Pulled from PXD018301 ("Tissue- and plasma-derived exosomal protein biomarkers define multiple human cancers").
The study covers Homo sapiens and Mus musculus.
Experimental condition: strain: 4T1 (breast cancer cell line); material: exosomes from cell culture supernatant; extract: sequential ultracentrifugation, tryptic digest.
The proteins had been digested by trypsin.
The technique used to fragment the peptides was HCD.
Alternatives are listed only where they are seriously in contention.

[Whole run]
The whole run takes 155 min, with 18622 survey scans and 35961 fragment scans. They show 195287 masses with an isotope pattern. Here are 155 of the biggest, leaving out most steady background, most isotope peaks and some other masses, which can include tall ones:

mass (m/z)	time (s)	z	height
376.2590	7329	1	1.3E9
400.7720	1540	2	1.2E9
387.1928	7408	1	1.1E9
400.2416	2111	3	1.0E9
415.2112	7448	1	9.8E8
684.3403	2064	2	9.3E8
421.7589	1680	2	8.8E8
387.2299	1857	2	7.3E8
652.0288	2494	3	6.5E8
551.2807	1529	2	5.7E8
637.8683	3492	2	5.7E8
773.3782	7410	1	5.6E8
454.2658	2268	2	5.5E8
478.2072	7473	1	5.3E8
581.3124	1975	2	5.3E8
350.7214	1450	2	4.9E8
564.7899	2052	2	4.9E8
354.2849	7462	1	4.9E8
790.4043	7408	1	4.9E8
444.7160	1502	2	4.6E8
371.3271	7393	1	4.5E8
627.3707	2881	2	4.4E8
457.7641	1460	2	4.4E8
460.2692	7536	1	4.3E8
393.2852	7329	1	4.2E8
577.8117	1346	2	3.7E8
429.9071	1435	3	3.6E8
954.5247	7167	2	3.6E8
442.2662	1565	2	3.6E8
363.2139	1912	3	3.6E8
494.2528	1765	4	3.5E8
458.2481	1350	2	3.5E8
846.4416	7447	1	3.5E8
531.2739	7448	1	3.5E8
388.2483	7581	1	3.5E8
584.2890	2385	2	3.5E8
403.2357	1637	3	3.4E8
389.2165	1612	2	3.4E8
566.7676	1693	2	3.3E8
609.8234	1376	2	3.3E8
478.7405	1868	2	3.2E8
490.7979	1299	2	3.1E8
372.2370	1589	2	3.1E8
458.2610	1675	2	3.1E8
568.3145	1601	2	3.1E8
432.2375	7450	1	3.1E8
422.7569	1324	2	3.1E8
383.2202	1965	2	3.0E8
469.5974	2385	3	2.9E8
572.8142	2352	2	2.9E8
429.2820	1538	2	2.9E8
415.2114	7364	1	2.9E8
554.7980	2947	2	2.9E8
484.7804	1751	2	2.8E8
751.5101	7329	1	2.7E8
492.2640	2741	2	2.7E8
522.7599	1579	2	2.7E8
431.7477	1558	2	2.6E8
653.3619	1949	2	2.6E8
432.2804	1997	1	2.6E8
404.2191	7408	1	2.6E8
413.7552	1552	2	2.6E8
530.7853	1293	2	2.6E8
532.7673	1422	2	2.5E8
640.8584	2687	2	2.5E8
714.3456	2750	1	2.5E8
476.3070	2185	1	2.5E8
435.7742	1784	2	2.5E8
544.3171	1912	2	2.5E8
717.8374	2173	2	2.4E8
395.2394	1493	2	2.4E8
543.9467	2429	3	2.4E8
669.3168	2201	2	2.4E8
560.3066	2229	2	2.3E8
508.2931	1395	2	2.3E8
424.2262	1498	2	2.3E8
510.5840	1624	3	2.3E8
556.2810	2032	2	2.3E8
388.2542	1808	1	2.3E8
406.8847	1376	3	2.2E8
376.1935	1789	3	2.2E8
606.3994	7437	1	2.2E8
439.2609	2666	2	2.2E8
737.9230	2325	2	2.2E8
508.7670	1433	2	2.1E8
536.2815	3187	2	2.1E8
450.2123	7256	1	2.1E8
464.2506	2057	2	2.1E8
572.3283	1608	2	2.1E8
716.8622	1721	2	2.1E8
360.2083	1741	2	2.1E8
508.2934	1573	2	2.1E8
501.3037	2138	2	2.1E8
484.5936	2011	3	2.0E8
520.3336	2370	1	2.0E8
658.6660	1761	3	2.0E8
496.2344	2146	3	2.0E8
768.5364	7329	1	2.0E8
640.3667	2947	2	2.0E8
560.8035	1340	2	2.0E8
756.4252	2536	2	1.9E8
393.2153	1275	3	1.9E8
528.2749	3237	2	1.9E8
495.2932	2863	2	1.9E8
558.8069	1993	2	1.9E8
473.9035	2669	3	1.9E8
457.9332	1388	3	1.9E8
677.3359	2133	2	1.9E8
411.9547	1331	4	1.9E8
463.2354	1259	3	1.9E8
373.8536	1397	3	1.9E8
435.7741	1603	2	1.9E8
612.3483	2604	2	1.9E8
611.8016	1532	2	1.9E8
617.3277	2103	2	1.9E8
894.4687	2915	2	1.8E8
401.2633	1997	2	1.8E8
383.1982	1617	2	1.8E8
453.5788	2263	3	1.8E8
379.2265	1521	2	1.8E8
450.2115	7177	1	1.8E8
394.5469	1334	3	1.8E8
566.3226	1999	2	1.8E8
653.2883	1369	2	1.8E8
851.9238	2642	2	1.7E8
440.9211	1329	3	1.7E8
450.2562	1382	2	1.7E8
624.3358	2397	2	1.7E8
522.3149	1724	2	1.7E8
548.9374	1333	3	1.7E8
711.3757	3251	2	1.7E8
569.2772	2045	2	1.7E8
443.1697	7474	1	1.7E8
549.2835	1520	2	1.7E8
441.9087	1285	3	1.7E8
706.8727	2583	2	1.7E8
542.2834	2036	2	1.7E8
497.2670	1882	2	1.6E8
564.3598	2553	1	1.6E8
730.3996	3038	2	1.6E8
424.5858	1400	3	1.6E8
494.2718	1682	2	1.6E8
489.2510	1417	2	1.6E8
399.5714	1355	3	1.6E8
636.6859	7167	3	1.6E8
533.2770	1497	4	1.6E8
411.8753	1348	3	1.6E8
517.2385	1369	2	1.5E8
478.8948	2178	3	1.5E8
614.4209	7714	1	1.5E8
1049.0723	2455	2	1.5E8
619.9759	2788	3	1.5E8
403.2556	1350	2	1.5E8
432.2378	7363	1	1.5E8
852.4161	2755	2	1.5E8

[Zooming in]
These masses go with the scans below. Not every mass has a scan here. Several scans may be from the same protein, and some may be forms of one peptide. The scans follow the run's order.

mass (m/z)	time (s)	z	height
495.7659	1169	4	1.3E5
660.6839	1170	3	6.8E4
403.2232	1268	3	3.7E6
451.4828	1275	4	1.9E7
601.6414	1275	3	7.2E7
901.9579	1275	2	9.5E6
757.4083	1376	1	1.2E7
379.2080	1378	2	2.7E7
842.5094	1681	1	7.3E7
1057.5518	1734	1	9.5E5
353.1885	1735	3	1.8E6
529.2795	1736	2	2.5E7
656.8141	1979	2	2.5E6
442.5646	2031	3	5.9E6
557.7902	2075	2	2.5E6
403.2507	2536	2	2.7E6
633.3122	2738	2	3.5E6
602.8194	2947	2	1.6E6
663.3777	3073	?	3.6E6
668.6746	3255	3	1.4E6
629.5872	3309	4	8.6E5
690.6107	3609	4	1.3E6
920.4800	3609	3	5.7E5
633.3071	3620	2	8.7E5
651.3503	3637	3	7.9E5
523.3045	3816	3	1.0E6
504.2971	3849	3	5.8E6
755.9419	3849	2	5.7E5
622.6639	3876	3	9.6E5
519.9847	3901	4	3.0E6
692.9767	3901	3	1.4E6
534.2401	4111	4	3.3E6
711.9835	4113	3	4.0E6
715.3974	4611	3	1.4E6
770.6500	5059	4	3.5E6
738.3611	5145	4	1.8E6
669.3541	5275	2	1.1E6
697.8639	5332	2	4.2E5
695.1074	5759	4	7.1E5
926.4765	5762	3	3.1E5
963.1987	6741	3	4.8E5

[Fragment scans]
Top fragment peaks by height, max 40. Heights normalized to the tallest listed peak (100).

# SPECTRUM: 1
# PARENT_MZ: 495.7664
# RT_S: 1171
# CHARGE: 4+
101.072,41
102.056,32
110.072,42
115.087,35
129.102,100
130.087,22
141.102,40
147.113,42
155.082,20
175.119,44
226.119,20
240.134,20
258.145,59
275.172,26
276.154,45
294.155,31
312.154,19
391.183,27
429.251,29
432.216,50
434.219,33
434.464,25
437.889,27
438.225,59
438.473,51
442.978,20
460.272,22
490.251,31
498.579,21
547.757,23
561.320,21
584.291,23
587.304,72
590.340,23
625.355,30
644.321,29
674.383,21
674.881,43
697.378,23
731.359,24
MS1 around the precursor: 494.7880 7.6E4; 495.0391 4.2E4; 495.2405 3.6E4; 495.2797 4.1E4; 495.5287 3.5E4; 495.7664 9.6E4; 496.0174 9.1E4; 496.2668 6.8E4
Fragment annotation: 129.102 (y1-H2O) | 587.304 (y5) | 258.145 (y2-H2O) | 276.154 (y2) | 147.113 (y1) | 101.072 (imm. Q) | 102.056 (imm. E) | 294.155 (y5++) | 490.251 (y4) | 625.355 (b10++) | 644.321 (y6) | 391.183 (y3) | 731.359 (y7) | 697.378 (b12++) | 130.087 (y1-NH3) | 561.320 (b9++) | 312.154 (internal PVD)
Possible sequences:
1. [+57.0215]-KPQKPVKEEQSGPVDEK: outside chance
2. KPQKPVK[+57.0215]EEQSGPVDEK: outside chance
3. KPQK[+57.0215]PVKEEQSGPVDEK: outside chance
4. KPQKPVKEE[+57.0215]QSGPVDEK: outside chance
The doubt is over which residue is modified.

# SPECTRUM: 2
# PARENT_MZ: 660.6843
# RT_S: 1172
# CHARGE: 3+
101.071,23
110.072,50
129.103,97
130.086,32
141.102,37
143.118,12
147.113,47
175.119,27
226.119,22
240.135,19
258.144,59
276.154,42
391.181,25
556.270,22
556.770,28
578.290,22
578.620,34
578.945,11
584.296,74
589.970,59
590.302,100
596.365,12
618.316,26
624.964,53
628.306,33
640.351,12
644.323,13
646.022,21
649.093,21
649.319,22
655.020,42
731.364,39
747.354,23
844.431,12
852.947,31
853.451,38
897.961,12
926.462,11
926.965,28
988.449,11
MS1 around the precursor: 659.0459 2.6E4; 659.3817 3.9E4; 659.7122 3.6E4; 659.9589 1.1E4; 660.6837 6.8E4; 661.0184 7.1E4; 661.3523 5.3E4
Fragment annotation: 129.103 (y1-H2O) | 258.144 (y2-H2O) | 147.113 (y1) | 276.154 (y2) | 731.364 (y7) | 853.451 (b15++ M+1) | 130.086 (y1-NH3) | 852.947 (b15++) | 391.181 (y3) | 101.071 (imm. Q) | 644.323 (y6) | 844.431 (b15-NH3++) | 926.462 (y16++) | 988.449 (y9)
Possible sequences:
1. KPQKPVK[+57.0215]EEQSGPVDEK: outside chance
2. KPQK[+57.0215]PVKEEQSGPVDEK: outside chance
3. KPQKPVKE[+57.0215]EQSGPVDEK: outside chance
4. [+57.0215]-KPQKPVKEEQSGPVDEK: outside chance
The doubt is over which residue is modified.

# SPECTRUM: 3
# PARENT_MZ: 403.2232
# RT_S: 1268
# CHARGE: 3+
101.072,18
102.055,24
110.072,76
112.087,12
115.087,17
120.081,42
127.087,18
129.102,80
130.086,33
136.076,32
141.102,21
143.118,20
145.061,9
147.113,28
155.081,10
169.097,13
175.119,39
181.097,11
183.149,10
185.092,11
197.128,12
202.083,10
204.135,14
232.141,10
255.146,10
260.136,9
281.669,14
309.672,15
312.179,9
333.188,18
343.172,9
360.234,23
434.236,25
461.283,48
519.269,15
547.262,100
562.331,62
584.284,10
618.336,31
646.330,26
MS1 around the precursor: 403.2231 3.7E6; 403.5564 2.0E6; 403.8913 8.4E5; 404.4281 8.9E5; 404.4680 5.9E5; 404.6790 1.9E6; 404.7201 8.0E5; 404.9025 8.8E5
Fragment annotation: 547.262 (b5) | 129.102 (y1-H2O) | 562.331 (y5) | 461.283 (y4) | 120.081 (imm. F) | 130.086 (y1-NH3) | 618.336 (a6) | 147.113 (y1) | 646.330 (b6) | 102.055 (imm. E) | 360.234 (y3) | 519.269 (a5) | 281.669 (y5++) | 112.087 (imm. R-NH3) | 343.172 (b3)
Possible sequences:
1. GREFGVTTGRK: secure

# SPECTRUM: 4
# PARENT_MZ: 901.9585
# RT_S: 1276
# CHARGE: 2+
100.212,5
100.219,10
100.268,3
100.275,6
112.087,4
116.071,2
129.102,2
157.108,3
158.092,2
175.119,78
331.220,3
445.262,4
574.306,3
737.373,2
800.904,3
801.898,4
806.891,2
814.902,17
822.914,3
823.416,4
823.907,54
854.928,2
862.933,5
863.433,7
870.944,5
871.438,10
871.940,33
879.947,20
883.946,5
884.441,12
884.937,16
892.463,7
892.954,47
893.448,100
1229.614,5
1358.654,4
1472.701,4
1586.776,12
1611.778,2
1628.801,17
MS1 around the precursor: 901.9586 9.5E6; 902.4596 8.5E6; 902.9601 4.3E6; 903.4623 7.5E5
Fragment annotation: 893.448 (prec-NH3++) | 175.119 (y1) | 823.907 (y14++) | 892.954 (prec-H2O++) | 814.902 (b14++) | 1628.801 (b14) | 1229.614 (b11) | 1358.654 (b12) | 1472.701 (b13) | 445.262 (y3) | 112.087 (imm. R-NH3) | 331.220 (y2) | 574.306 (y4) | 157.108 (y1-H2O) | 158.092 (y1-NH3) | 1611.778 (b14-NH3)
Possible sequences:
1. RLQSIGTENTEENRR: probable

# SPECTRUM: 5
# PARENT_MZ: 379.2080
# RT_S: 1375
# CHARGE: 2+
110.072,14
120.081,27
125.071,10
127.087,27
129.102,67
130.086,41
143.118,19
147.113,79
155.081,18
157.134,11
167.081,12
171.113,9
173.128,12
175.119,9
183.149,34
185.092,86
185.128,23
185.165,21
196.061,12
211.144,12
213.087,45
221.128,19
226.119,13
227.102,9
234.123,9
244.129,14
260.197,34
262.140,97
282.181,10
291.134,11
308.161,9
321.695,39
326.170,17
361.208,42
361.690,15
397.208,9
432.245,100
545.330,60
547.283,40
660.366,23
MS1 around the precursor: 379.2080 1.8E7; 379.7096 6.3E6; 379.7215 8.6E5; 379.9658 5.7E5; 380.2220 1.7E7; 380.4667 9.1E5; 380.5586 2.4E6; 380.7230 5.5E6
Fragment annotation: 432.245 (y4) | 262.140 (y2) | 185.092 (a2) | 147.113 (y1) | 129.102 (y1-H2O) | 545.330 (y5) | 213.087 (b2) | 361.208 (y3) | 130.086 (y1-NH3) | 321.695 (y6++) | 183.149 (internal PL-CO) | 185.128 (internal LA) | 143.118 (internal AV-CO) | 326.170 (b3) | 244.129 (y2-H2O) | 211.144 (internal PL) | 157.134 (internal LA-CO) | 282.181 (internal PLA) | 171.113 (internal AV) | 308.161 (b3-H2O) | 397.208 (b4)
Possible sequences:
1. DPLAVDK: secure

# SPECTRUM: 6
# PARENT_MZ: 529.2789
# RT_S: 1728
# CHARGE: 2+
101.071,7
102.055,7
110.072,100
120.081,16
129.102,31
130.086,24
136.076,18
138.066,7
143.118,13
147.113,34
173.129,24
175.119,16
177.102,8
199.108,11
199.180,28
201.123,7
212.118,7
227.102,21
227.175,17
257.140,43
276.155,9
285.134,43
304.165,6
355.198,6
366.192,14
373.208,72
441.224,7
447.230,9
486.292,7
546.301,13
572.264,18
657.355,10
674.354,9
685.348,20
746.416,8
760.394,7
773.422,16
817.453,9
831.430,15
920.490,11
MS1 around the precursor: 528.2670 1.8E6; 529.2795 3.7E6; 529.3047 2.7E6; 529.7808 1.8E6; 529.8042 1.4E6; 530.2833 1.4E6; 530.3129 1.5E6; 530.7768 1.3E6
Fragment annotation: 110.072 (imm. H) | 373.208 (y3) | 257.140 (a2) | 285.134 (b2) | 147.113 (y1) | 129.102 (y1-H2O) | 130.086 (y1-NH3) | 227.102 (internal PE) | 685.348 (b6) | 572.264 (b5) | 773.422 (y7) | 120.081 (imm. F) | 366.192 (b3-H2O) | 199.108 (internal PE-CO) | 920.490 (y8) | 657.355 (a6) | 276.155 (y2) | 674.354 (y6) | 102.055 (imm. E) | 441.224 (b4) | 486.292 (y4) | 355.198 (y3-H2O) | 304.165 (internal FVG)
Possible sequences:
1. HFVGMLPEK: secure

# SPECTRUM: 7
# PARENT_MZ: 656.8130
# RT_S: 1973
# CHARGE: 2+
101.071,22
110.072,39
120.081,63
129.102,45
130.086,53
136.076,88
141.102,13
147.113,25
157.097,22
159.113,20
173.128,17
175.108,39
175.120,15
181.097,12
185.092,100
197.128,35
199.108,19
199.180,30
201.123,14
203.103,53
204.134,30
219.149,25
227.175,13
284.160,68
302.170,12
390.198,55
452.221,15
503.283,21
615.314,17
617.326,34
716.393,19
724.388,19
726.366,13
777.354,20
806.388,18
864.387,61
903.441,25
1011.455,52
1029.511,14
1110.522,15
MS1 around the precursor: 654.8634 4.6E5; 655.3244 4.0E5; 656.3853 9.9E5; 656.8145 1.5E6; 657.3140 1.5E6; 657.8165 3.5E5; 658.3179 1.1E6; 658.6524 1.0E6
Fragment annotation: 185.092 (b2-H2O) | 284.160 (b3-H2O) | 120.081 (imm. F) | 864.387 (y7) | 390.198 (y3) | 203.103 (b2) | 130.086 (y1-NH3) | 1011.455 (y8) | 129.102 (y1-H2O) | 175.108 (a2) | 617.326 (y5) | 147.113 (y1) | 503.283 (y4) | 777.354 (y6) | 173.128 (internal TV-CO) | 1110.522 (y9) | 201.123 (internal TV) | 302.170 (b3)
Possible sequences:
1. TTVFSC[+57.0215]NLGE[+57.0215]K: favoured

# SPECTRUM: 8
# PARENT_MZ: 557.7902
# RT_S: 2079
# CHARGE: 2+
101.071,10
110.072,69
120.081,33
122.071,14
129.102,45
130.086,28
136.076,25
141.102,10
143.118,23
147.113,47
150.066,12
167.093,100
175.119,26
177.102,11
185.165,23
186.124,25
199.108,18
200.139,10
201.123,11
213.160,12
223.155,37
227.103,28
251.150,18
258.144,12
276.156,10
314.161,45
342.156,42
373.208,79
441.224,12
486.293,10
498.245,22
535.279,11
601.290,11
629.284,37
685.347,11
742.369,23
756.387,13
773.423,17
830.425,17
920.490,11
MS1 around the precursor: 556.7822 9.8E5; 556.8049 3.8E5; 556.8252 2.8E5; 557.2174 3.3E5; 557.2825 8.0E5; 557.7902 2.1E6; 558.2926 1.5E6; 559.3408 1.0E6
Against scan 6, this peptide measures about 57.02 Da heavier. Recurring here: scan 6's y1, y2, y3, y4, y7 and y8. Shifted by that mass: scan 6's b2 to 342.156, b4 to 498.245, b5 to 629.284, b6 to 742.369.
Fragment annotation: 167.093 (a1) | 373.208 (y3) | 110.072 (imm. H) | 147.113 (y1) | 129.102 (y1-H2O) | 314.161 (a2) | 342.156 (b2) | 629.284 (b5) | 120.081 (imm. F) | 130.086 (y1-NH3) | 227.103 (internal PE) | 742.369 (b6) | 498.245 (b4) | 199.108 (internal PE-CO) | 773.423 (y7) | 441.224 (b3) | 258.144 (y2-H2O) | 601.290 (a5) | 920.490 (y8) | 276.156 (y2) | 486.293 (y4)
Possible sequences:
1. [+57.0215]-HFVGMLPEK: uncertain
2. H[+57.0215]FVGMLPEK: outside chance
The doubt is over which residue is modified.

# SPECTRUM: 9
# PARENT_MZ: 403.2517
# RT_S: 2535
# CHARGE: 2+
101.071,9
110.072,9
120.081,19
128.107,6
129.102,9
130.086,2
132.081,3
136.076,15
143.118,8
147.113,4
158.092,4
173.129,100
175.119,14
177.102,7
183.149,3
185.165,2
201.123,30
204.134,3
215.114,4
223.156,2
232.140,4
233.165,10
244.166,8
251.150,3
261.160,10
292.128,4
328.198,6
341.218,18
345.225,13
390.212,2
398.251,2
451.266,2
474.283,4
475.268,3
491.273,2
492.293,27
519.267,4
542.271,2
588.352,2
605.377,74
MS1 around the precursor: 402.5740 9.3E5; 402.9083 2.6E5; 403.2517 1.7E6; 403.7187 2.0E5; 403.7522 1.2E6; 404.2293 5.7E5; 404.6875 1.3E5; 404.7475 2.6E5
Fragment annotation: 173.129 (a2) | 605.377 (y5) | 201.123 (b2) | 492.293 (y4) | 120.081 (imm. F) | 175.119 (y1) | 233.165 (internal FL-CO) | 261.160 (internal FL) | 158.092 (y1-NH3) | 474.283 (y4-H2O) | 475.268 (y4-NH3) | 588.352 (y5-NH3)
Possible sequences:
1. TVLGFLR: probable
2. TVLFGLR: outside chance
Two adjacent residues could be the other way round.

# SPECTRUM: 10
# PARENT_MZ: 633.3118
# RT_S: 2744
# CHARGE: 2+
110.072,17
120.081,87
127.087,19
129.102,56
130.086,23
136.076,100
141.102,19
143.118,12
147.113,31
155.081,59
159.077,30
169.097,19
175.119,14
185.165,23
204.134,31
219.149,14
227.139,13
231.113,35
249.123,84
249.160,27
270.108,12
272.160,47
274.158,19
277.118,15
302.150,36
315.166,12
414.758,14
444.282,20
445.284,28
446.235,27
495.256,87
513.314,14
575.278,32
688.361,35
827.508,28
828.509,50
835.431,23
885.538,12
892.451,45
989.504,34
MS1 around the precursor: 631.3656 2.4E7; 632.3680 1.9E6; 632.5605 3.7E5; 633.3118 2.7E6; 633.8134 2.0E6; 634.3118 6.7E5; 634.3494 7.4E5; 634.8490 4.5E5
Fragment annotation: none
Possible sequences: unidentified

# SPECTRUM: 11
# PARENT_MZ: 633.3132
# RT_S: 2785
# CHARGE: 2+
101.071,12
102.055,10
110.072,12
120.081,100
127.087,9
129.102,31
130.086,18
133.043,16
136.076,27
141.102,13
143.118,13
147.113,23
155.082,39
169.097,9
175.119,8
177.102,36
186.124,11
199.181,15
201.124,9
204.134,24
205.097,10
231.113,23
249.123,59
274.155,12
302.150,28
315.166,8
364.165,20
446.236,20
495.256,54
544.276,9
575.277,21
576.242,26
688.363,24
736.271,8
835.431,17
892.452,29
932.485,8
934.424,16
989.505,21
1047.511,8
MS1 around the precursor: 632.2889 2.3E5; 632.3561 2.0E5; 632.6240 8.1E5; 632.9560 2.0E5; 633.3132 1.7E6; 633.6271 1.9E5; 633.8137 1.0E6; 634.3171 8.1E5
Fragment annotation: none
Possible sequences: no reliable match

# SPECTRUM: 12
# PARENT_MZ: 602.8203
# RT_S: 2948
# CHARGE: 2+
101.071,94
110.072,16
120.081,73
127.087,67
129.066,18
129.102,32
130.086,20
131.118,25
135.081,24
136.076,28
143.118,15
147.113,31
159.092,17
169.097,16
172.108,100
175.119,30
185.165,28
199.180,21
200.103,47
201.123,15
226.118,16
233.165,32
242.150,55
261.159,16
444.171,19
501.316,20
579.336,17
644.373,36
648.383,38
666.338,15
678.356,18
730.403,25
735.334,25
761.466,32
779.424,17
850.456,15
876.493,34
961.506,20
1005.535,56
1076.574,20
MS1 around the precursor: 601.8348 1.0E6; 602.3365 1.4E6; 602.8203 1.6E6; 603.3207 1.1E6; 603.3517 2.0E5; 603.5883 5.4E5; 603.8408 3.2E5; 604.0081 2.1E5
Fragment annotation: 172.108 (a2) | 101.071 (a1) | 120.081 (imm. F) | 1005.535 (y8) | 200.103 (b2) | 648.383 (y5) | 876.493 (y7) | 233.165 (internal LF-CO) | 761.466 (y6) | 175.119 (y1) | 501.316 (y4) | 1076.574 (y9) | 444.171 (b4) | 129.066 (b1) | 261.159 (internal LF)
Possible sequences:
1. [+57.0215]-AAEDLFVNIR: favoured

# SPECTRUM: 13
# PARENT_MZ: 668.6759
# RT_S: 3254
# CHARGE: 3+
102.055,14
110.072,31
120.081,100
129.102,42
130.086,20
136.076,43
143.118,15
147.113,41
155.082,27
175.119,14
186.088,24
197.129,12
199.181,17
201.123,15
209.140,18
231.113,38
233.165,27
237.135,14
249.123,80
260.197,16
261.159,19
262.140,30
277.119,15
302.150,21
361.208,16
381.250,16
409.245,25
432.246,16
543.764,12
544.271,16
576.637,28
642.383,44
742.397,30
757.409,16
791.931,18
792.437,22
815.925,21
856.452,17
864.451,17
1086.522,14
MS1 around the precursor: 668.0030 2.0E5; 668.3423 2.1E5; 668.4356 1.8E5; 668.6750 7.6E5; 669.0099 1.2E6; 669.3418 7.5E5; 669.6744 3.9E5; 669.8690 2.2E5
Fragment annotation: 120.081 (imm. F) | 249.123 (a2) | 642.383 (y6) | 129.102 (y1-H2O) | 147.113 (y1) | 262.140 (y2) | 576.637 (y15+++) | 155.082 (internal PG) | 233.165 (internal FL-CO) | 302.150 (internal FPG) | 815.925 (y14++) | 130.086 (y1-NH3) | 261.159 (internal FL) | 864.451 (y15++) | 361.208 (y3) | 757.409 (y7) | 381.250 (internal PLAV) | 432.246 (y4) | 277.119 (b2) | 102.055 (a1)
Possible sequences:
1. EFPGFLENQK[+57.0215]DPLAVDK: uncertain
2. EFPGFLE[+57.0215]NQKDPLAVDK: outside chance
The doubt is over which residue is modified.

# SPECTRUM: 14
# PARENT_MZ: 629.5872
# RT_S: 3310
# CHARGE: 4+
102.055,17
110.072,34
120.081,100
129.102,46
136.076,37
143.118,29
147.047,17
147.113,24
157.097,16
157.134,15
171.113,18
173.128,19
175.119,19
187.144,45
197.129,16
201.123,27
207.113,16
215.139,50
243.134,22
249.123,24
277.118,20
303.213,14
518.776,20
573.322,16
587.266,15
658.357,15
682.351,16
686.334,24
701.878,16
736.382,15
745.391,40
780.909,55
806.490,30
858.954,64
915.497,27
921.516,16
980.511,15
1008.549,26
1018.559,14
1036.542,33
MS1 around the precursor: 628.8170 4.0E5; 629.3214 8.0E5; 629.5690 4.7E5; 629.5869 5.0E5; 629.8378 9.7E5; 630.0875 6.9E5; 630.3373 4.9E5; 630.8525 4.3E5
Fragment annotation: 120.081 (imm. F) | 858.954 (y17++) | 780.909 (y15++) | 215.139 (b2) | 129.102 (y1-H2O) | 187.144 (a2) | 745.391 (y14++) | 110.072 (imm. H) | 806.490 (y7) | 143.118 (internal AV-CO) | 201.123 (internal SL) | 915.497 (y18++) | 1008.549 (y9) | 147.113 (y1) | 686.334 (b7) | 173.128 (internal SL-CO) | 171.113 (internal AV) | 102.055 (imm. E) | 701.878 (y13++) | 197.129 (b2-H2O) | 921.516 (y8) | 157.097 (internal GV) | 736.382 (y14-H2O++) | 587.266 (b6) | 658.357 (y12++) | 303.213 (y2)
Possible sequences:
1. ITEGDAVIGVASSGLHSN[+0.9840]GFSLVRK: secure

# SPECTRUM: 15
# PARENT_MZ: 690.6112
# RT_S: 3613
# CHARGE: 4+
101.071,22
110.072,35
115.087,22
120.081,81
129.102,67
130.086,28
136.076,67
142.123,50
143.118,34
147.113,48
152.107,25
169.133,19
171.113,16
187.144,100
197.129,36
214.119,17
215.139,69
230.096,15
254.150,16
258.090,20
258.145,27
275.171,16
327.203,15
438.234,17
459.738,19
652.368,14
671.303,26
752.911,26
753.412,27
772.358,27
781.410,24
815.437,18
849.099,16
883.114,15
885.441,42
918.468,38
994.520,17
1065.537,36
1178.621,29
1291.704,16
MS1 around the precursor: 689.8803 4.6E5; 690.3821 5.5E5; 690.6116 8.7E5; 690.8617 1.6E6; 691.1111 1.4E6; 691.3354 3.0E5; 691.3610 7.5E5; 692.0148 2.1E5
Fragment annotation: 187.144 (a2) | 120.081 (imm. F) | 215.139 (b2) | 136.076 (imm. Y) | 129.102 (y1-H2O) | 147.113 (y1) | 885.441 (b8) | 918.468 (y7) | 1065.537 (y8) | 197.129 (b2-H2O) | 110.072 (imm. H) | 143.118 (internal IG-CO) | 1178.621 (y9) | 130.086 (y1-NH3) | 753.412 (y13++ M+1) | 258.145 (y2-NH3) | 752.911 (y13++) | 781.410 (y6) | 101.071 (imm. Q) | 258.090 (internal PC[+57.0215]) | 459.738 (y7++) | 438.234 (y3) | 214.119 (internal VN) | 849.099 (y22+++) | 171.113 (internal IG) | 275.171 (y2) | 1291.704 (y10) | 327.203 (internal IGGV) | 230.096 (internal PC[+57.0215]-CO) | 652.368 (y5)
Possible sequences:
1. LTADDRVNPC[+57.0215]IGGVILFHETLYQK: secure

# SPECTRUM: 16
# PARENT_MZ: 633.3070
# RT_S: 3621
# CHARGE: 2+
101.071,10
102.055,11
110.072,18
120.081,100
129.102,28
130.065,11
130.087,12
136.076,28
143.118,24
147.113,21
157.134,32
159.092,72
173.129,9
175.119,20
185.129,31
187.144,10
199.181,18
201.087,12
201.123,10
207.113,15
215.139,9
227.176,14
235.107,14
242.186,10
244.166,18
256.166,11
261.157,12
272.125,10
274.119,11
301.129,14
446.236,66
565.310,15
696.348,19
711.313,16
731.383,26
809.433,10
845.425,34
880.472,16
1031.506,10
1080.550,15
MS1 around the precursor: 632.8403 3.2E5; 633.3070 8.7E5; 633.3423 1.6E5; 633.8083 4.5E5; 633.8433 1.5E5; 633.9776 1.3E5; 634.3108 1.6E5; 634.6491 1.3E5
Fragment annotation: 120.081 (imm. F) | 159.092 (imm. W) | 446.236 (y4) | 845.425 (y7) | 731.383 (y6) | 175.119 (y1) | 207.113 (a2) | 235.107 (b2) | 301.129 (internal WN) | 274.119 (internal SW) | 1031.506 (y8) | 272.125 (internal PSS)
Possible sequences:
1. FSWNVWPSSR: secure

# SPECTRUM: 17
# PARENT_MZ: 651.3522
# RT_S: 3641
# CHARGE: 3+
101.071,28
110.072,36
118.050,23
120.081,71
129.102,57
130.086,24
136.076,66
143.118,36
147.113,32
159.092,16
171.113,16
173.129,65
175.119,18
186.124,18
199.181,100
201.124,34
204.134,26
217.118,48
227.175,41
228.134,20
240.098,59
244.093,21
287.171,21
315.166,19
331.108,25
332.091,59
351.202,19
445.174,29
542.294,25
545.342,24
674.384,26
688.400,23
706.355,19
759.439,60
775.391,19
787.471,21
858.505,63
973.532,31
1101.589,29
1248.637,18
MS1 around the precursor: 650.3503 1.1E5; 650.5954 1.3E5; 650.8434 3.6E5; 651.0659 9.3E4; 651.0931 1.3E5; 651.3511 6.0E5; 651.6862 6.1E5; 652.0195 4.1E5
Fragment annotation: 199.181 (a2) | 120.081 (imm. F) | 136.076 (imm. Y) | 129.102 (y1-H2O) | 227.175 (b2) | 110.072 (imm. H) | 147.113 (y1) | 130.086 (y1-NH3) | 315.166 (internal LGSG) | 775.391 (y6) | 706.355 (y12++) | 1248.637 (y11)
Possible sequences:
1. ILGSGIYSSSVLH[+57.0215]GMVFK: outside chance
2. ILGSGIYSSSVLHGM[+57.0215]VFK: outside chance
The doubt is over which residue is modified.

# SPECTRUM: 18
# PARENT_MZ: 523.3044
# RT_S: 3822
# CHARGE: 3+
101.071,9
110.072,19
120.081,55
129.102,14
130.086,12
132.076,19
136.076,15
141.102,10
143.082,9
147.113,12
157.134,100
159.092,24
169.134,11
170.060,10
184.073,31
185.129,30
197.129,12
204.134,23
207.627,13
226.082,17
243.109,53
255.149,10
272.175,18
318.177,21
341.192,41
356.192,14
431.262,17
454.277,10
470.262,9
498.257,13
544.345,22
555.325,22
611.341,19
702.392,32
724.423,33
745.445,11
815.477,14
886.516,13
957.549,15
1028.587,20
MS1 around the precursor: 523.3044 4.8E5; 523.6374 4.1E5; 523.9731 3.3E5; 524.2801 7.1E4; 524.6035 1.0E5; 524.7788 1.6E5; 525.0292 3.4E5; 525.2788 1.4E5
Fragment annotation: 157.134 (a2) | 120.081 (imm. F) | 243.109 (internal NQ) | 341.192 (y2) | 702.392 (y5) | 185.129 (b2) | 555.325 (y4) | 1028.587 (y9) | 110.072 (imm. H) | 957.549 (y8) | 356.192 (internal INQ) | 815.477 (y6) | 129.102 (y1-H2O) | 886.516 (y7) | 147.113 (y1) | 130.086 (y1-NH3) | 454.277 (y3) | 101.071 (imm. Q) | 143.082 (internal AA)
Possible sequences:
1. AINQIAAALFTIH[+57.0215]K: favoured

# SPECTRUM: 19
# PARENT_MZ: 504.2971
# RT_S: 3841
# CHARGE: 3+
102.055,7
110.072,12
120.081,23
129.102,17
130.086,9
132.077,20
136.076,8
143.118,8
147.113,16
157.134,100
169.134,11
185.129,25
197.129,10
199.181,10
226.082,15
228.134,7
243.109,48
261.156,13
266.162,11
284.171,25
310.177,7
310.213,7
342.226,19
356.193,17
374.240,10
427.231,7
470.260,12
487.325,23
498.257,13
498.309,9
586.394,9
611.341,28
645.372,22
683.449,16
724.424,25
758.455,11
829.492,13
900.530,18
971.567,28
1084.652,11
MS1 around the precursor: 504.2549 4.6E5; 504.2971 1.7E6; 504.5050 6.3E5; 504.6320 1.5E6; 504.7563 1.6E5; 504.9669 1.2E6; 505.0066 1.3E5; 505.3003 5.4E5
Fragment annotation: 157.134 (a2) | 243.109 (internal NQ) | 971.567 (y9) | 284.171 (y2) | 185.129 (b2) | 120.081 (imm. F) | 645.372 (y5) | 900.530 (y8) | 129.102 (y1-H2O) | 356.193 (internal INQ) | 147.113 (y1) | 829.492 (y7) | 110.072 (imm. H) | 1084.652 (y10) | 758.455 (y6) | 266.162 (y2-H2O) | 130.086 (y1-NH3) | 228.134 (internal IN) | 427.231 (b4)
Possible sequences:
1. AINQIAAALFTIHK: secure

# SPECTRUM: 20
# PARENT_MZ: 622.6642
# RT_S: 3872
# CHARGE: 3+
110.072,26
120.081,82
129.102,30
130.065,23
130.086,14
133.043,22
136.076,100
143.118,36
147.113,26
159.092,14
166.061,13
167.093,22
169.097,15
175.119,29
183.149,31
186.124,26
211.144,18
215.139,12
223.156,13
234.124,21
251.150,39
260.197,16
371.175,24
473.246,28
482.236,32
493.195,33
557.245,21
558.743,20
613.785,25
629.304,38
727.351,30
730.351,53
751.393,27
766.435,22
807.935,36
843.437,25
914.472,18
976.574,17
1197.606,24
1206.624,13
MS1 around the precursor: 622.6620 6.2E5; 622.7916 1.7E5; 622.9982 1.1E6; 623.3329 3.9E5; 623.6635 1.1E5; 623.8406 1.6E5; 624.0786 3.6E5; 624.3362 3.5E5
Fragment annotation: 136.076 (imm. Y) | 120.081 (imm. F) | 730.351 (y6) | 629.304 (y5) | 482.236 (y4) | 183.149 (internal PL-CO) | 175.119 (y1) | 843.437 (y7) | 371.175 (b3) | 1197.606 (y10) | 133.043 (a1) | 766.435 (b6) | 914.472 (y8) | 211.144 (internal PL) | 159.092 (imm. W) | 215.139 (internal LT)
Possible sequences:
1. C[+57.0215]PLLK[+57.0215]PWALTFSYGR: uncertain
2. [+57.0215]-C[+57.0215]PLLKPWALTFSYGR: outside chance
The doubt is over which residue is modified.

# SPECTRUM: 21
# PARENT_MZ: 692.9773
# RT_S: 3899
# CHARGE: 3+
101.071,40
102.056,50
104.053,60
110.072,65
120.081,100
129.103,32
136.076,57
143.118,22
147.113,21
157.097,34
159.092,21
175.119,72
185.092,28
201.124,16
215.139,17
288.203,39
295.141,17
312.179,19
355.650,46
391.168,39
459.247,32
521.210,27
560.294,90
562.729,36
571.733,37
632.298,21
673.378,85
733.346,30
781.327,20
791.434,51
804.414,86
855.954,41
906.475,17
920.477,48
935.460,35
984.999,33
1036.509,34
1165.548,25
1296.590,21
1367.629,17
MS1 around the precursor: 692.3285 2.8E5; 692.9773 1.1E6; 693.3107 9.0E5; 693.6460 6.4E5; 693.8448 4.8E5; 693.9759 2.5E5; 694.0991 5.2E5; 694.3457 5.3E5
Fragment annotation: 120.081 (imm. F) | 560.294 (y4) | 804.414 (y6) | 673.378 (y5) | 175.119 (y1) | 110.072 (imm. H) | 104.053 (imm. M) | 102.056 (imm. E) | 355.650 (b6++) | 101.071 (imm. Q) | 391.168 (b7++) | 571.733 (b10++) | 562.729 (b10-H2O++) | 935.460 (y7) | 157.097 (a2) | 1036.509 (y8) | 459.247 (y3) | 185.092 (b2) | 521.210 (b9++) | 1165.548 (y9) | 1296.590 (y10) | 781.327 (b7) | 312.179 (y2) | 1367.629 (y11) | 295.141 (b3-H2O) | 215.139 (internal LT)
Possible sequences:
1. PSQMEHAMETMMLTFHR: secure

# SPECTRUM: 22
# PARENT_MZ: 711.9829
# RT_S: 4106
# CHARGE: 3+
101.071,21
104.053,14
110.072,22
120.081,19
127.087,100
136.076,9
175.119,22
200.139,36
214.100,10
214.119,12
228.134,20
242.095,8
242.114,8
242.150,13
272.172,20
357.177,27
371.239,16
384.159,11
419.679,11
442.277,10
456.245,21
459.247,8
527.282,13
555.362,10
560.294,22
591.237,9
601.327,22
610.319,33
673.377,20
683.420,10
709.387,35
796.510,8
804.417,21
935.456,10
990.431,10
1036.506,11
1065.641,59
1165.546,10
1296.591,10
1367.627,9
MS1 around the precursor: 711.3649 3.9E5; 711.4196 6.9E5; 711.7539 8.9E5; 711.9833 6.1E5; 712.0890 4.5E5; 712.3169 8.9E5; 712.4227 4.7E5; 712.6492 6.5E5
Relative to scan 21, the neutral mass is about 57.02 Da heavier. Shared peaks include that scan's y4, y5, y6, y7, y8, y9, y10 and y11. Moved by the same mass, divided by the ion's charge: scan 21's b2 to 242.114, b6++ to 384.159, b7++ to 419.679.
Fragment annotation: 127.087 (a1) | 560.294 (y4) | 175.119 (y1) | 110.072 (imm. H) | 804.417 (y6) | 101.071 (imm. Q) | 673.377 (y5) | 120.081 (imm. F) | 104.053 (imm. M) | 214.119 (a2) | 1036.506 (y8) | 419.679 (b7++) | 384.159 (b6++) | 990.431 (y16++) | 1165.546 (y9) | 1296.591 (y10) | 935.456 (y7) | 591.237 (b10-H2O++) | 1367.627 (y11) | 242.114 (b2) | 459.247 (y3)
Possible sequences:
1. [+57.0215]-PSQMEHAMETMMLTFHR: favoured

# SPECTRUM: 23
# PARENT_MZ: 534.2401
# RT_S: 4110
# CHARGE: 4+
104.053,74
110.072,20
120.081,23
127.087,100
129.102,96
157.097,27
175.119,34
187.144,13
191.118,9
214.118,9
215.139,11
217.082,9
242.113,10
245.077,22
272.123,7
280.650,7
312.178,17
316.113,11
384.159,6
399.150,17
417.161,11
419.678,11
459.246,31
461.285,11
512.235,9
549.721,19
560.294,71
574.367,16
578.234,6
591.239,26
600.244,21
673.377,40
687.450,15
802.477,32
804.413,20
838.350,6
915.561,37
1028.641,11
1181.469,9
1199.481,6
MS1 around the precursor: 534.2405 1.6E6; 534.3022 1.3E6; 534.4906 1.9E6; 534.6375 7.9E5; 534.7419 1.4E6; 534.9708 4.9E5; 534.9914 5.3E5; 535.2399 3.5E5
Fragment annotation: 127.087 (a1) | 104.053 (imm. M) | 560.294 (y4) | 673.377 (y5) | 175.119 (y1) | 459.246 (y3) | 591.239 (b10-H2O++) | 120.081 (imm. F) | 600.244 (b10++) | 110.072 (imm. H) | 804.413 (y6) | 549.721 (b9++) | 312.178 (y2) | 187.144 (internal LT-CO) | 419.678 (b7++) | 215.139 (internal LT) | 242.113 (b2) | 1181.469 (b10-H2O) | 214.118 (a2) | 280.650 (y4++) | 1199.481 (b10) | 838.350 (b7) | 384.159 (b6++)
Possible sequences:
1. [+57.0215]-PSQMEHAMETMMLTFHR: uncertain
2. PSQMEH[+57.0215]AMETMMLTFHR: outside chance
The doubt is over which residue is modified.

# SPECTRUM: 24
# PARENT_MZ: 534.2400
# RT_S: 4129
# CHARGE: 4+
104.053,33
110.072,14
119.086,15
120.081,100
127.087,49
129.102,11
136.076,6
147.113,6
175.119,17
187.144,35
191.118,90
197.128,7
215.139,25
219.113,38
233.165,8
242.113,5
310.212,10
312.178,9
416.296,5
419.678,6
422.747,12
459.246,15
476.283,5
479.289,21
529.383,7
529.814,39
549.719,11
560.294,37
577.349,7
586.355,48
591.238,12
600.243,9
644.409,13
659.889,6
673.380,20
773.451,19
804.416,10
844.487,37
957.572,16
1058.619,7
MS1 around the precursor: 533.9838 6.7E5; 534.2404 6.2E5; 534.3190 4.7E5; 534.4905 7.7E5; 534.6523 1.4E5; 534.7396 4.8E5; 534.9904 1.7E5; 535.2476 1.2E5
Relative to scan 21, the neutral mass is about 57.02 Da heavier. Shared peaks include scan 21's y1, y2, y3, y4, y5 and y6. Moved by the same mass, divided by the ion's charge: that scan's b2 to 242.113, b7++ to 419.678, b9++ to 549.719, b10++ to 600.243.
Fragment annotation: 120.081 (imm. F) | 127.087 (a1) | 560.294 (y4) | 187.144 (internal LT-CO) | 104.053 (imm. M) | 215.139 (internal LT) | 673.380 (y5) | 175.119 (y1) | 459.246 (y3) | 110.072 (imm. H) | 591.238 (b10-H2O++) | 549.719 (b9++) | 804.416 (y6) | 600.243 (b10++) | 312.178 (y2) | 197.128 (internal LT-H2O) | 419.678 (b7++) | 242.113 (b2)
Possible sequences:
1. [+57.0215]-PSQMEHAMETMMLTFHR: uncertain
2. PSQMEH[+57.0215]AMETMMLTFHR: outside chance
The doubt is over which residue is modified.

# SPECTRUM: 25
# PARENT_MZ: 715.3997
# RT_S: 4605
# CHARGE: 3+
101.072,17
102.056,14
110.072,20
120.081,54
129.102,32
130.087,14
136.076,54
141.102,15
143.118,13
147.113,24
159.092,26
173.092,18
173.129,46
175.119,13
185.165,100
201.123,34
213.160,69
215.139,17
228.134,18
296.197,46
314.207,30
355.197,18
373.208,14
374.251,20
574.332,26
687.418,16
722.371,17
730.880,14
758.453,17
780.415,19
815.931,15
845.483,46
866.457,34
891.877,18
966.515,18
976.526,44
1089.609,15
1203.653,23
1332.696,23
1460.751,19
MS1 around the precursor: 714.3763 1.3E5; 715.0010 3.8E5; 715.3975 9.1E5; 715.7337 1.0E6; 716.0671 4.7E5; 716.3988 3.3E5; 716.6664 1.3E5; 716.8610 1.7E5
Fragment annotation: 185.165 (a2) | 213.160 (b2) | 296.197 (b3-H2O) | 173.129 (internal TV-CO) | 845.483 (y8) | 976.526 (y9) | 866.457 (y16++) | 201.123 (internal TV) | 129.102 (y1-H2O) | 314.207 (b3) | 574.332 (y5) | 147.113 (y1) | 1203.653 (y11) | 1332.696 (y12) | 374.251 (y3) | 1460.751 (y13) | 780.415 (y14++) | 173.092 (internal TA) | 228.134 (internal VQ) | 966.515 (y18++) | 101.072 (imm. Q) | 758.453 (y7) | 215.139 (internal LT) | 722.371 (y13-NH3++) | 687.418 (y6) | 1089.609 (y10) | 815.931 (y15++) | 730.880 (y13++) | 102.056 (imm. E) | 373.208 (internal TVTA) | 130.087 (y1-NH3)
Possible sequences:
1. VLTVTAVQENLMSALAEARK: secure

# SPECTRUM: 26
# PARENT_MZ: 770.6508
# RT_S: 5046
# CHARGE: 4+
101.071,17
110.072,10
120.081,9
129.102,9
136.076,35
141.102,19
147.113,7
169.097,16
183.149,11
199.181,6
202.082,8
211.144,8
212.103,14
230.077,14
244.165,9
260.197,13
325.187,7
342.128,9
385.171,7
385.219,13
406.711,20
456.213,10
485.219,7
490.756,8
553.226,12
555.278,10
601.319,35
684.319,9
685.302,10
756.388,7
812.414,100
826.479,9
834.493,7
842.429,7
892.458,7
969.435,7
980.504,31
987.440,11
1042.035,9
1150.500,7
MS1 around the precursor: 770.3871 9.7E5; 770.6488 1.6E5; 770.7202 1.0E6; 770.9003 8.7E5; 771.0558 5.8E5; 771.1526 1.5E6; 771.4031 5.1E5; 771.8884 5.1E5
Fragment annotation: none
Possible sequences: none found

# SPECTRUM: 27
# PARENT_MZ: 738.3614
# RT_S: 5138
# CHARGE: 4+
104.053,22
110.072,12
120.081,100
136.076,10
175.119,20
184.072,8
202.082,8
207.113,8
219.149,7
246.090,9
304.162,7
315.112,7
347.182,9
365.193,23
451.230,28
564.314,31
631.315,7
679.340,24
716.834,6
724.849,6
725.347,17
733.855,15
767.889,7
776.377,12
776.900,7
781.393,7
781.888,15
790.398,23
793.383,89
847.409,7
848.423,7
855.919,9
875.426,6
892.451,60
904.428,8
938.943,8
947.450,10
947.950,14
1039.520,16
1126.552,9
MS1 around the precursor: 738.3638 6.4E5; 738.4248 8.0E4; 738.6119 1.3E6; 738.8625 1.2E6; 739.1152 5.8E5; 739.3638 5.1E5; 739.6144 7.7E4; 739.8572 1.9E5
Fragment annotation: 120.081 (imm. F) | 793.383 (y6) | 892.451 (y7) | 564.314 (y4) | 451.230 (y3) | 679.340 (y5) | 365.193 (b3) | 790.398 (b15++) | 104.053 (imm. M) | 175.119 (y1) | 725.347 (b14-NH3++) | 1039.520 (y8) | 733.855 (b14++) | 781.888 (b15-NH3++) | 947.950 (b18-NH3++) | 110.072 (imm. H) | 947.450 (b18-H2O++) | 855.919 (b16++) | 347.182 (b3-H2O) | 246.090 (internal MN) | 1126.552 (y9) | 904.428 (b17-NH3++) | 184.072 (internal NS-H2O) | 202.082 (internal NS) | 848.423 (b8) | 847.409 (b16-NH3++) | 631.315 (b12-NH3++) | 781.393 (b15-H2O++) | 304.162 (y2) | 875.426 (y7-NH3) | 724.849 (b14-H2O++)
Possible sequences:
1. QVHPDTGISSK[+57.0215]AMGIMNSFVNDIFER: uncertain
2. QVHPDTGISSKAM[+57.0215]GIMNSFVNDIFER: outside chance
The doubt is over which residue is modified.

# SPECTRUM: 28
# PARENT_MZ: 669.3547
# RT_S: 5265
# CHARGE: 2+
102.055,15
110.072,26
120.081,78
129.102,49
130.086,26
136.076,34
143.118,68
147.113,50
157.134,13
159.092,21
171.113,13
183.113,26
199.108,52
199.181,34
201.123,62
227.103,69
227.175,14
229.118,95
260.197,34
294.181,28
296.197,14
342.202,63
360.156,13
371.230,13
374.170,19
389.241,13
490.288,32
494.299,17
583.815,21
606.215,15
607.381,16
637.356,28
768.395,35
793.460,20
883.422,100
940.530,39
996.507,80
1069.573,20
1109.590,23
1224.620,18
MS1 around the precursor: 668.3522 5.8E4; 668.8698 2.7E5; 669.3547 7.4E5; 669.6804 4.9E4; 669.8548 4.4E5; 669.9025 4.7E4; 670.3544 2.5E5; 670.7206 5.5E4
Fragment annotation: 883.422 (y7) | 229.118 (b2) | 996.507 (y8) | 120.081 (imm. F) | 342.202 (b3) | 201.123 (a2) | 147.113 (y1) | 129.102 (y1-H2O) | 768.395 (y6) | 199.181 (internal IL-CO) | 260.197 (y2) | 490.288 (y4) | 637.356 (y5) | 130.086 (y1-NH3) | 1109.590 (y9) | 1224.620 (y10) | 102.055 (imm. E) | 227.175 (internal IL) | 389.241 (y3) | 360.156 (internal LDM) | 371.230 (y3-H2O)
Possible sequences:
1. LDILDMFTEIK: secure
Likely also present: GIPEFWLTVFK, 2+, precursor 668.87. Ions: 171.113 (b2) | 294.181 (y2) | 494.299 (y4) | 607.381 (y5) | 793.460 (y6) | 940.530 (y7) | 1069.573 (y8)

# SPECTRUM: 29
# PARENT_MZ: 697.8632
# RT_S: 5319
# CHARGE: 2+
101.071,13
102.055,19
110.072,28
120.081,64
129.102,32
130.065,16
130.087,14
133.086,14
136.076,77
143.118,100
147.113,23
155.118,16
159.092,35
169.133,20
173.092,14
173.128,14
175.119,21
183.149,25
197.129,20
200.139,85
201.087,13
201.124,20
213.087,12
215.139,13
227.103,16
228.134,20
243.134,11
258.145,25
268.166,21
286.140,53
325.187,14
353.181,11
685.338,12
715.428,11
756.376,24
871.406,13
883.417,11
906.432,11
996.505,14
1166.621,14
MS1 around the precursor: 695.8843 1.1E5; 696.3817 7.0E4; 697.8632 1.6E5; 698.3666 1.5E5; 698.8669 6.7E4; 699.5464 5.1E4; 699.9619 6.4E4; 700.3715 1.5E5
Fragment annotation: 143.118 (a1) | 120.081 (imm. F) | 286.140 (b2) | 129.102 (y1-H2O) | 258.145 (a2) | 147.113 (y1) | 102.055 (imm. E) | 996.505 (y8) | 130.087 (y1-NH3) | 883.417 (y7)
Possible sequences:
1. [+57.0215]-LDILDMFTEIK: outside chance
2. LD[+57.0215]ILDMFTEIK: outside chance
The doubt is over which residue is modified.

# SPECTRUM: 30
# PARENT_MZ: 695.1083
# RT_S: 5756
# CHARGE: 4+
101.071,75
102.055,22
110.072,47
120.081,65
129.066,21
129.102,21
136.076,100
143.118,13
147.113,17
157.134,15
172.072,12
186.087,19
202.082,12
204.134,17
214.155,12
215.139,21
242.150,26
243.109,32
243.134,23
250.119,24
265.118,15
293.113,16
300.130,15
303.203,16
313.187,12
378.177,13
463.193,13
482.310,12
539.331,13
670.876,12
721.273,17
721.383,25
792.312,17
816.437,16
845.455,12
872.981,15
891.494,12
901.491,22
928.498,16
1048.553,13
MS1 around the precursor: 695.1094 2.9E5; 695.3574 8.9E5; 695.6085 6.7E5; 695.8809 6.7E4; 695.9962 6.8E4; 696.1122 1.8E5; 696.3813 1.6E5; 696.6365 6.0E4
Fragment annotation: 136.076 (imm. Y) | 101.071 (a1) | 120.081 (imm. F) | 110.072 (imm. H) | 242.150 (internal LQ) | 102.055 (imm. E) | 129.102 (y1-H2O) | 129.066 (b1) | 186.087 (b2) | 792.312 (b7) | 147.113 (y1) | 721.273 (b6) | 928.498 (y15-NH3++) | 293.113 (internal YE) | 816.437 (y13++) | 265.118 (internal YE-CO) | 300.130 (b3) | 872.981 (y14++) | 463.193 (b4) | 214.155 (internal LQ-CO) | 482.310 (y4) | 670.876 (y11++) | 172.072 (internal GN) | 313.187 (internal ALQ)
Possible sequences:
1. [+57.0215]-AGNYEEALQLYQHAVQYFLHVVK: probable

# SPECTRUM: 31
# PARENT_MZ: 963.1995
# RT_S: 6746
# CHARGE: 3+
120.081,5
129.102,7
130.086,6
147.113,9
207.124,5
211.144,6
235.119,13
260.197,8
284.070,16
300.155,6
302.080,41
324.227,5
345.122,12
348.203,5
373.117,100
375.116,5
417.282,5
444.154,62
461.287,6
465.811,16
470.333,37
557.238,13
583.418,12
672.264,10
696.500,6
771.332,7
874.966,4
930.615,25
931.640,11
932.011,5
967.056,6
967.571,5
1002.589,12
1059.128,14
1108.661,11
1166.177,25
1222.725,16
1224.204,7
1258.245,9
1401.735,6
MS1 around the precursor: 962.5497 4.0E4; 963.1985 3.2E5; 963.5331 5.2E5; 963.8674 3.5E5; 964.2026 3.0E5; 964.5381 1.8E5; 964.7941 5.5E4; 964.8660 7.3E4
Fragment annotation: none
Possible sequences: none found

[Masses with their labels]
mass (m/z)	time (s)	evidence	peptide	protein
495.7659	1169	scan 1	[+57.0215]-KPQKPVKEEQSGPVDEK (only a guess)	Vps4b, if the peptide is right
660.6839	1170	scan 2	KPQKPVK[+57.0215]EEQSGPVDEK (only a guess)	Vps4b, if the peptide is right
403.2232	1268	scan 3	GREFGVTTGRK	Adss2
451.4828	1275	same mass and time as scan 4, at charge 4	RLQSIGTENTEENRR	Aldoa
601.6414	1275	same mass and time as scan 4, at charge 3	RLQSIGTENTEENRR	Aldoa
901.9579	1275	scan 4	RLQSIGTENTEENRR	Aldoa
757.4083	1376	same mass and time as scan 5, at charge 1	DPLAVDK	S100a10
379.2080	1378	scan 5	DPLAVDK	S100a10
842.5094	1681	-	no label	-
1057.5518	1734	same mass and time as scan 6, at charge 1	HFVGMLPEK	Dstn
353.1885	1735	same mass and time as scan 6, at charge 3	HFVGMLPEK	Dstn
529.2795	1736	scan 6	HFVGMLPEK	Dstn
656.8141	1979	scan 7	TTVFSC[+57.0215]NLGE[+57.0215]K (uncertain)	Fabp5, if the peptide is right
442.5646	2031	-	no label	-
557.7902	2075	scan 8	[+57.0215]-HFVGMLPEK (site uncertain)	Dstn
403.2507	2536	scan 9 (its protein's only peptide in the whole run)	TVLGFLR	Acsl6 (or a close relative) (rests on one peptide)
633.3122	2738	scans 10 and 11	no label	-
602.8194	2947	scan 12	[+57.0215]-AAEDLFVNIR (uncertain)	Nckap1, if the peptide is right
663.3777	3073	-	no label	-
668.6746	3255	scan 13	EFPGFLENQK[+57.0215]DPLAVDK (only a guess)	S100a10, if the peptide is right
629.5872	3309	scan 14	ITEGDAVIGVASSGLHSN[+0.9840]GFSLVRK	Gart
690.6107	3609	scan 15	LTADDRVNPC[+57.0215]IGGVILFHETLYQK	Aldoa
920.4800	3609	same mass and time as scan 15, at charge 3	LTADDRVNPC[+57.0215]IGGVILFHETLYQK	Aldoa
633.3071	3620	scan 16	FSWNVWPSSR	Sec23a (or a close relative)
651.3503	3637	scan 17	ILGSGIYSSSVLH[+57.0215]GMVFK (only a guess)	Cct8, if the peptide is right
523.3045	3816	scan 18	AINQIAAALFTIH[+57.0215]K (uncertain)	Nckap1, if the peptide is right
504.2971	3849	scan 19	AINQIAAALFTIHK	Nckap1
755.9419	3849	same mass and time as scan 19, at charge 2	AINQIAAALFTIHK	Nckap1
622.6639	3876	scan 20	C[+57.0215]PLLK[+57.0215]PWALTFSYGR (uncertain)	Aldoa, if the peptide is right
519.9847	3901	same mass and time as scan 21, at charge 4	PSQMEHAMETMMLTFHR	S100a10
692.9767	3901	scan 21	PSQMEHAMETMMLTFHR	S100a10
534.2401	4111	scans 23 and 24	[+57.0215]-PSQMEHAMETMMLTFHR (uncertain)	S100a10, if the peptide is right
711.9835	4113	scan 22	[+57.0215]-PSQMEHAMETMMLTFHR (uncertain)	S100a10, if the peptide is right
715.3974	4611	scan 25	VLTVTAVQENLMSALAEARK	Gart
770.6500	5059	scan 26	no label	-
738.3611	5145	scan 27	QVHPDTGISSK[+57.0215]AMGIMNSFVNDIFER (only a guess)	H2bc4 (or a close relative), if the peptide is right
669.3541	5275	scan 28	LDILDMFTEIK	Adss2
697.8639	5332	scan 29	[+57.0215]-LDILDMFTEIK (only a guess)	Adss2, if the peptide is right
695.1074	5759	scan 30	[+57.0215]-AGNYEEALQLYQHAVQYFLHVVK	Vps4b
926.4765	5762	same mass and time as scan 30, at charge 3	[+57.0215]-AGNYEEALQLYQHAVQYFLHVVK	Vps4b
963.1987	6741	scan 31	no label	-

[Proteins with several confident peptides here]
- Scans 3 and 28: 2 peptides of Adenylosuccinate synthetase isozyme 2 (Adss2, P46664). These scans cover residues 325-335 and 363-373 of its 456 residues. Scan 29 may belong here too.
- Scans 4 and 15: 2 peptides of Fructose-bisphosphate aldolase A (Aldoa, P05064). These scans cover residues 43-57 and 64-87 of its 364 residues. Scan 20 may belong here too.
- Scans 5 and 21: 2 peptides of Protein S100-A10 (S100a10, P08207). These scans cover residues 2-18 and 48-54 of its 97 residues. Scans 13, 22, 23 and 24 may belong here too.
- Scans 14 and 25: 2 peptides of Trifunctional purine biosynthetic protein adenosine-3 (Gart, Q64737). These scans cover residues 386-405 and 605-629 of its 1010 residues.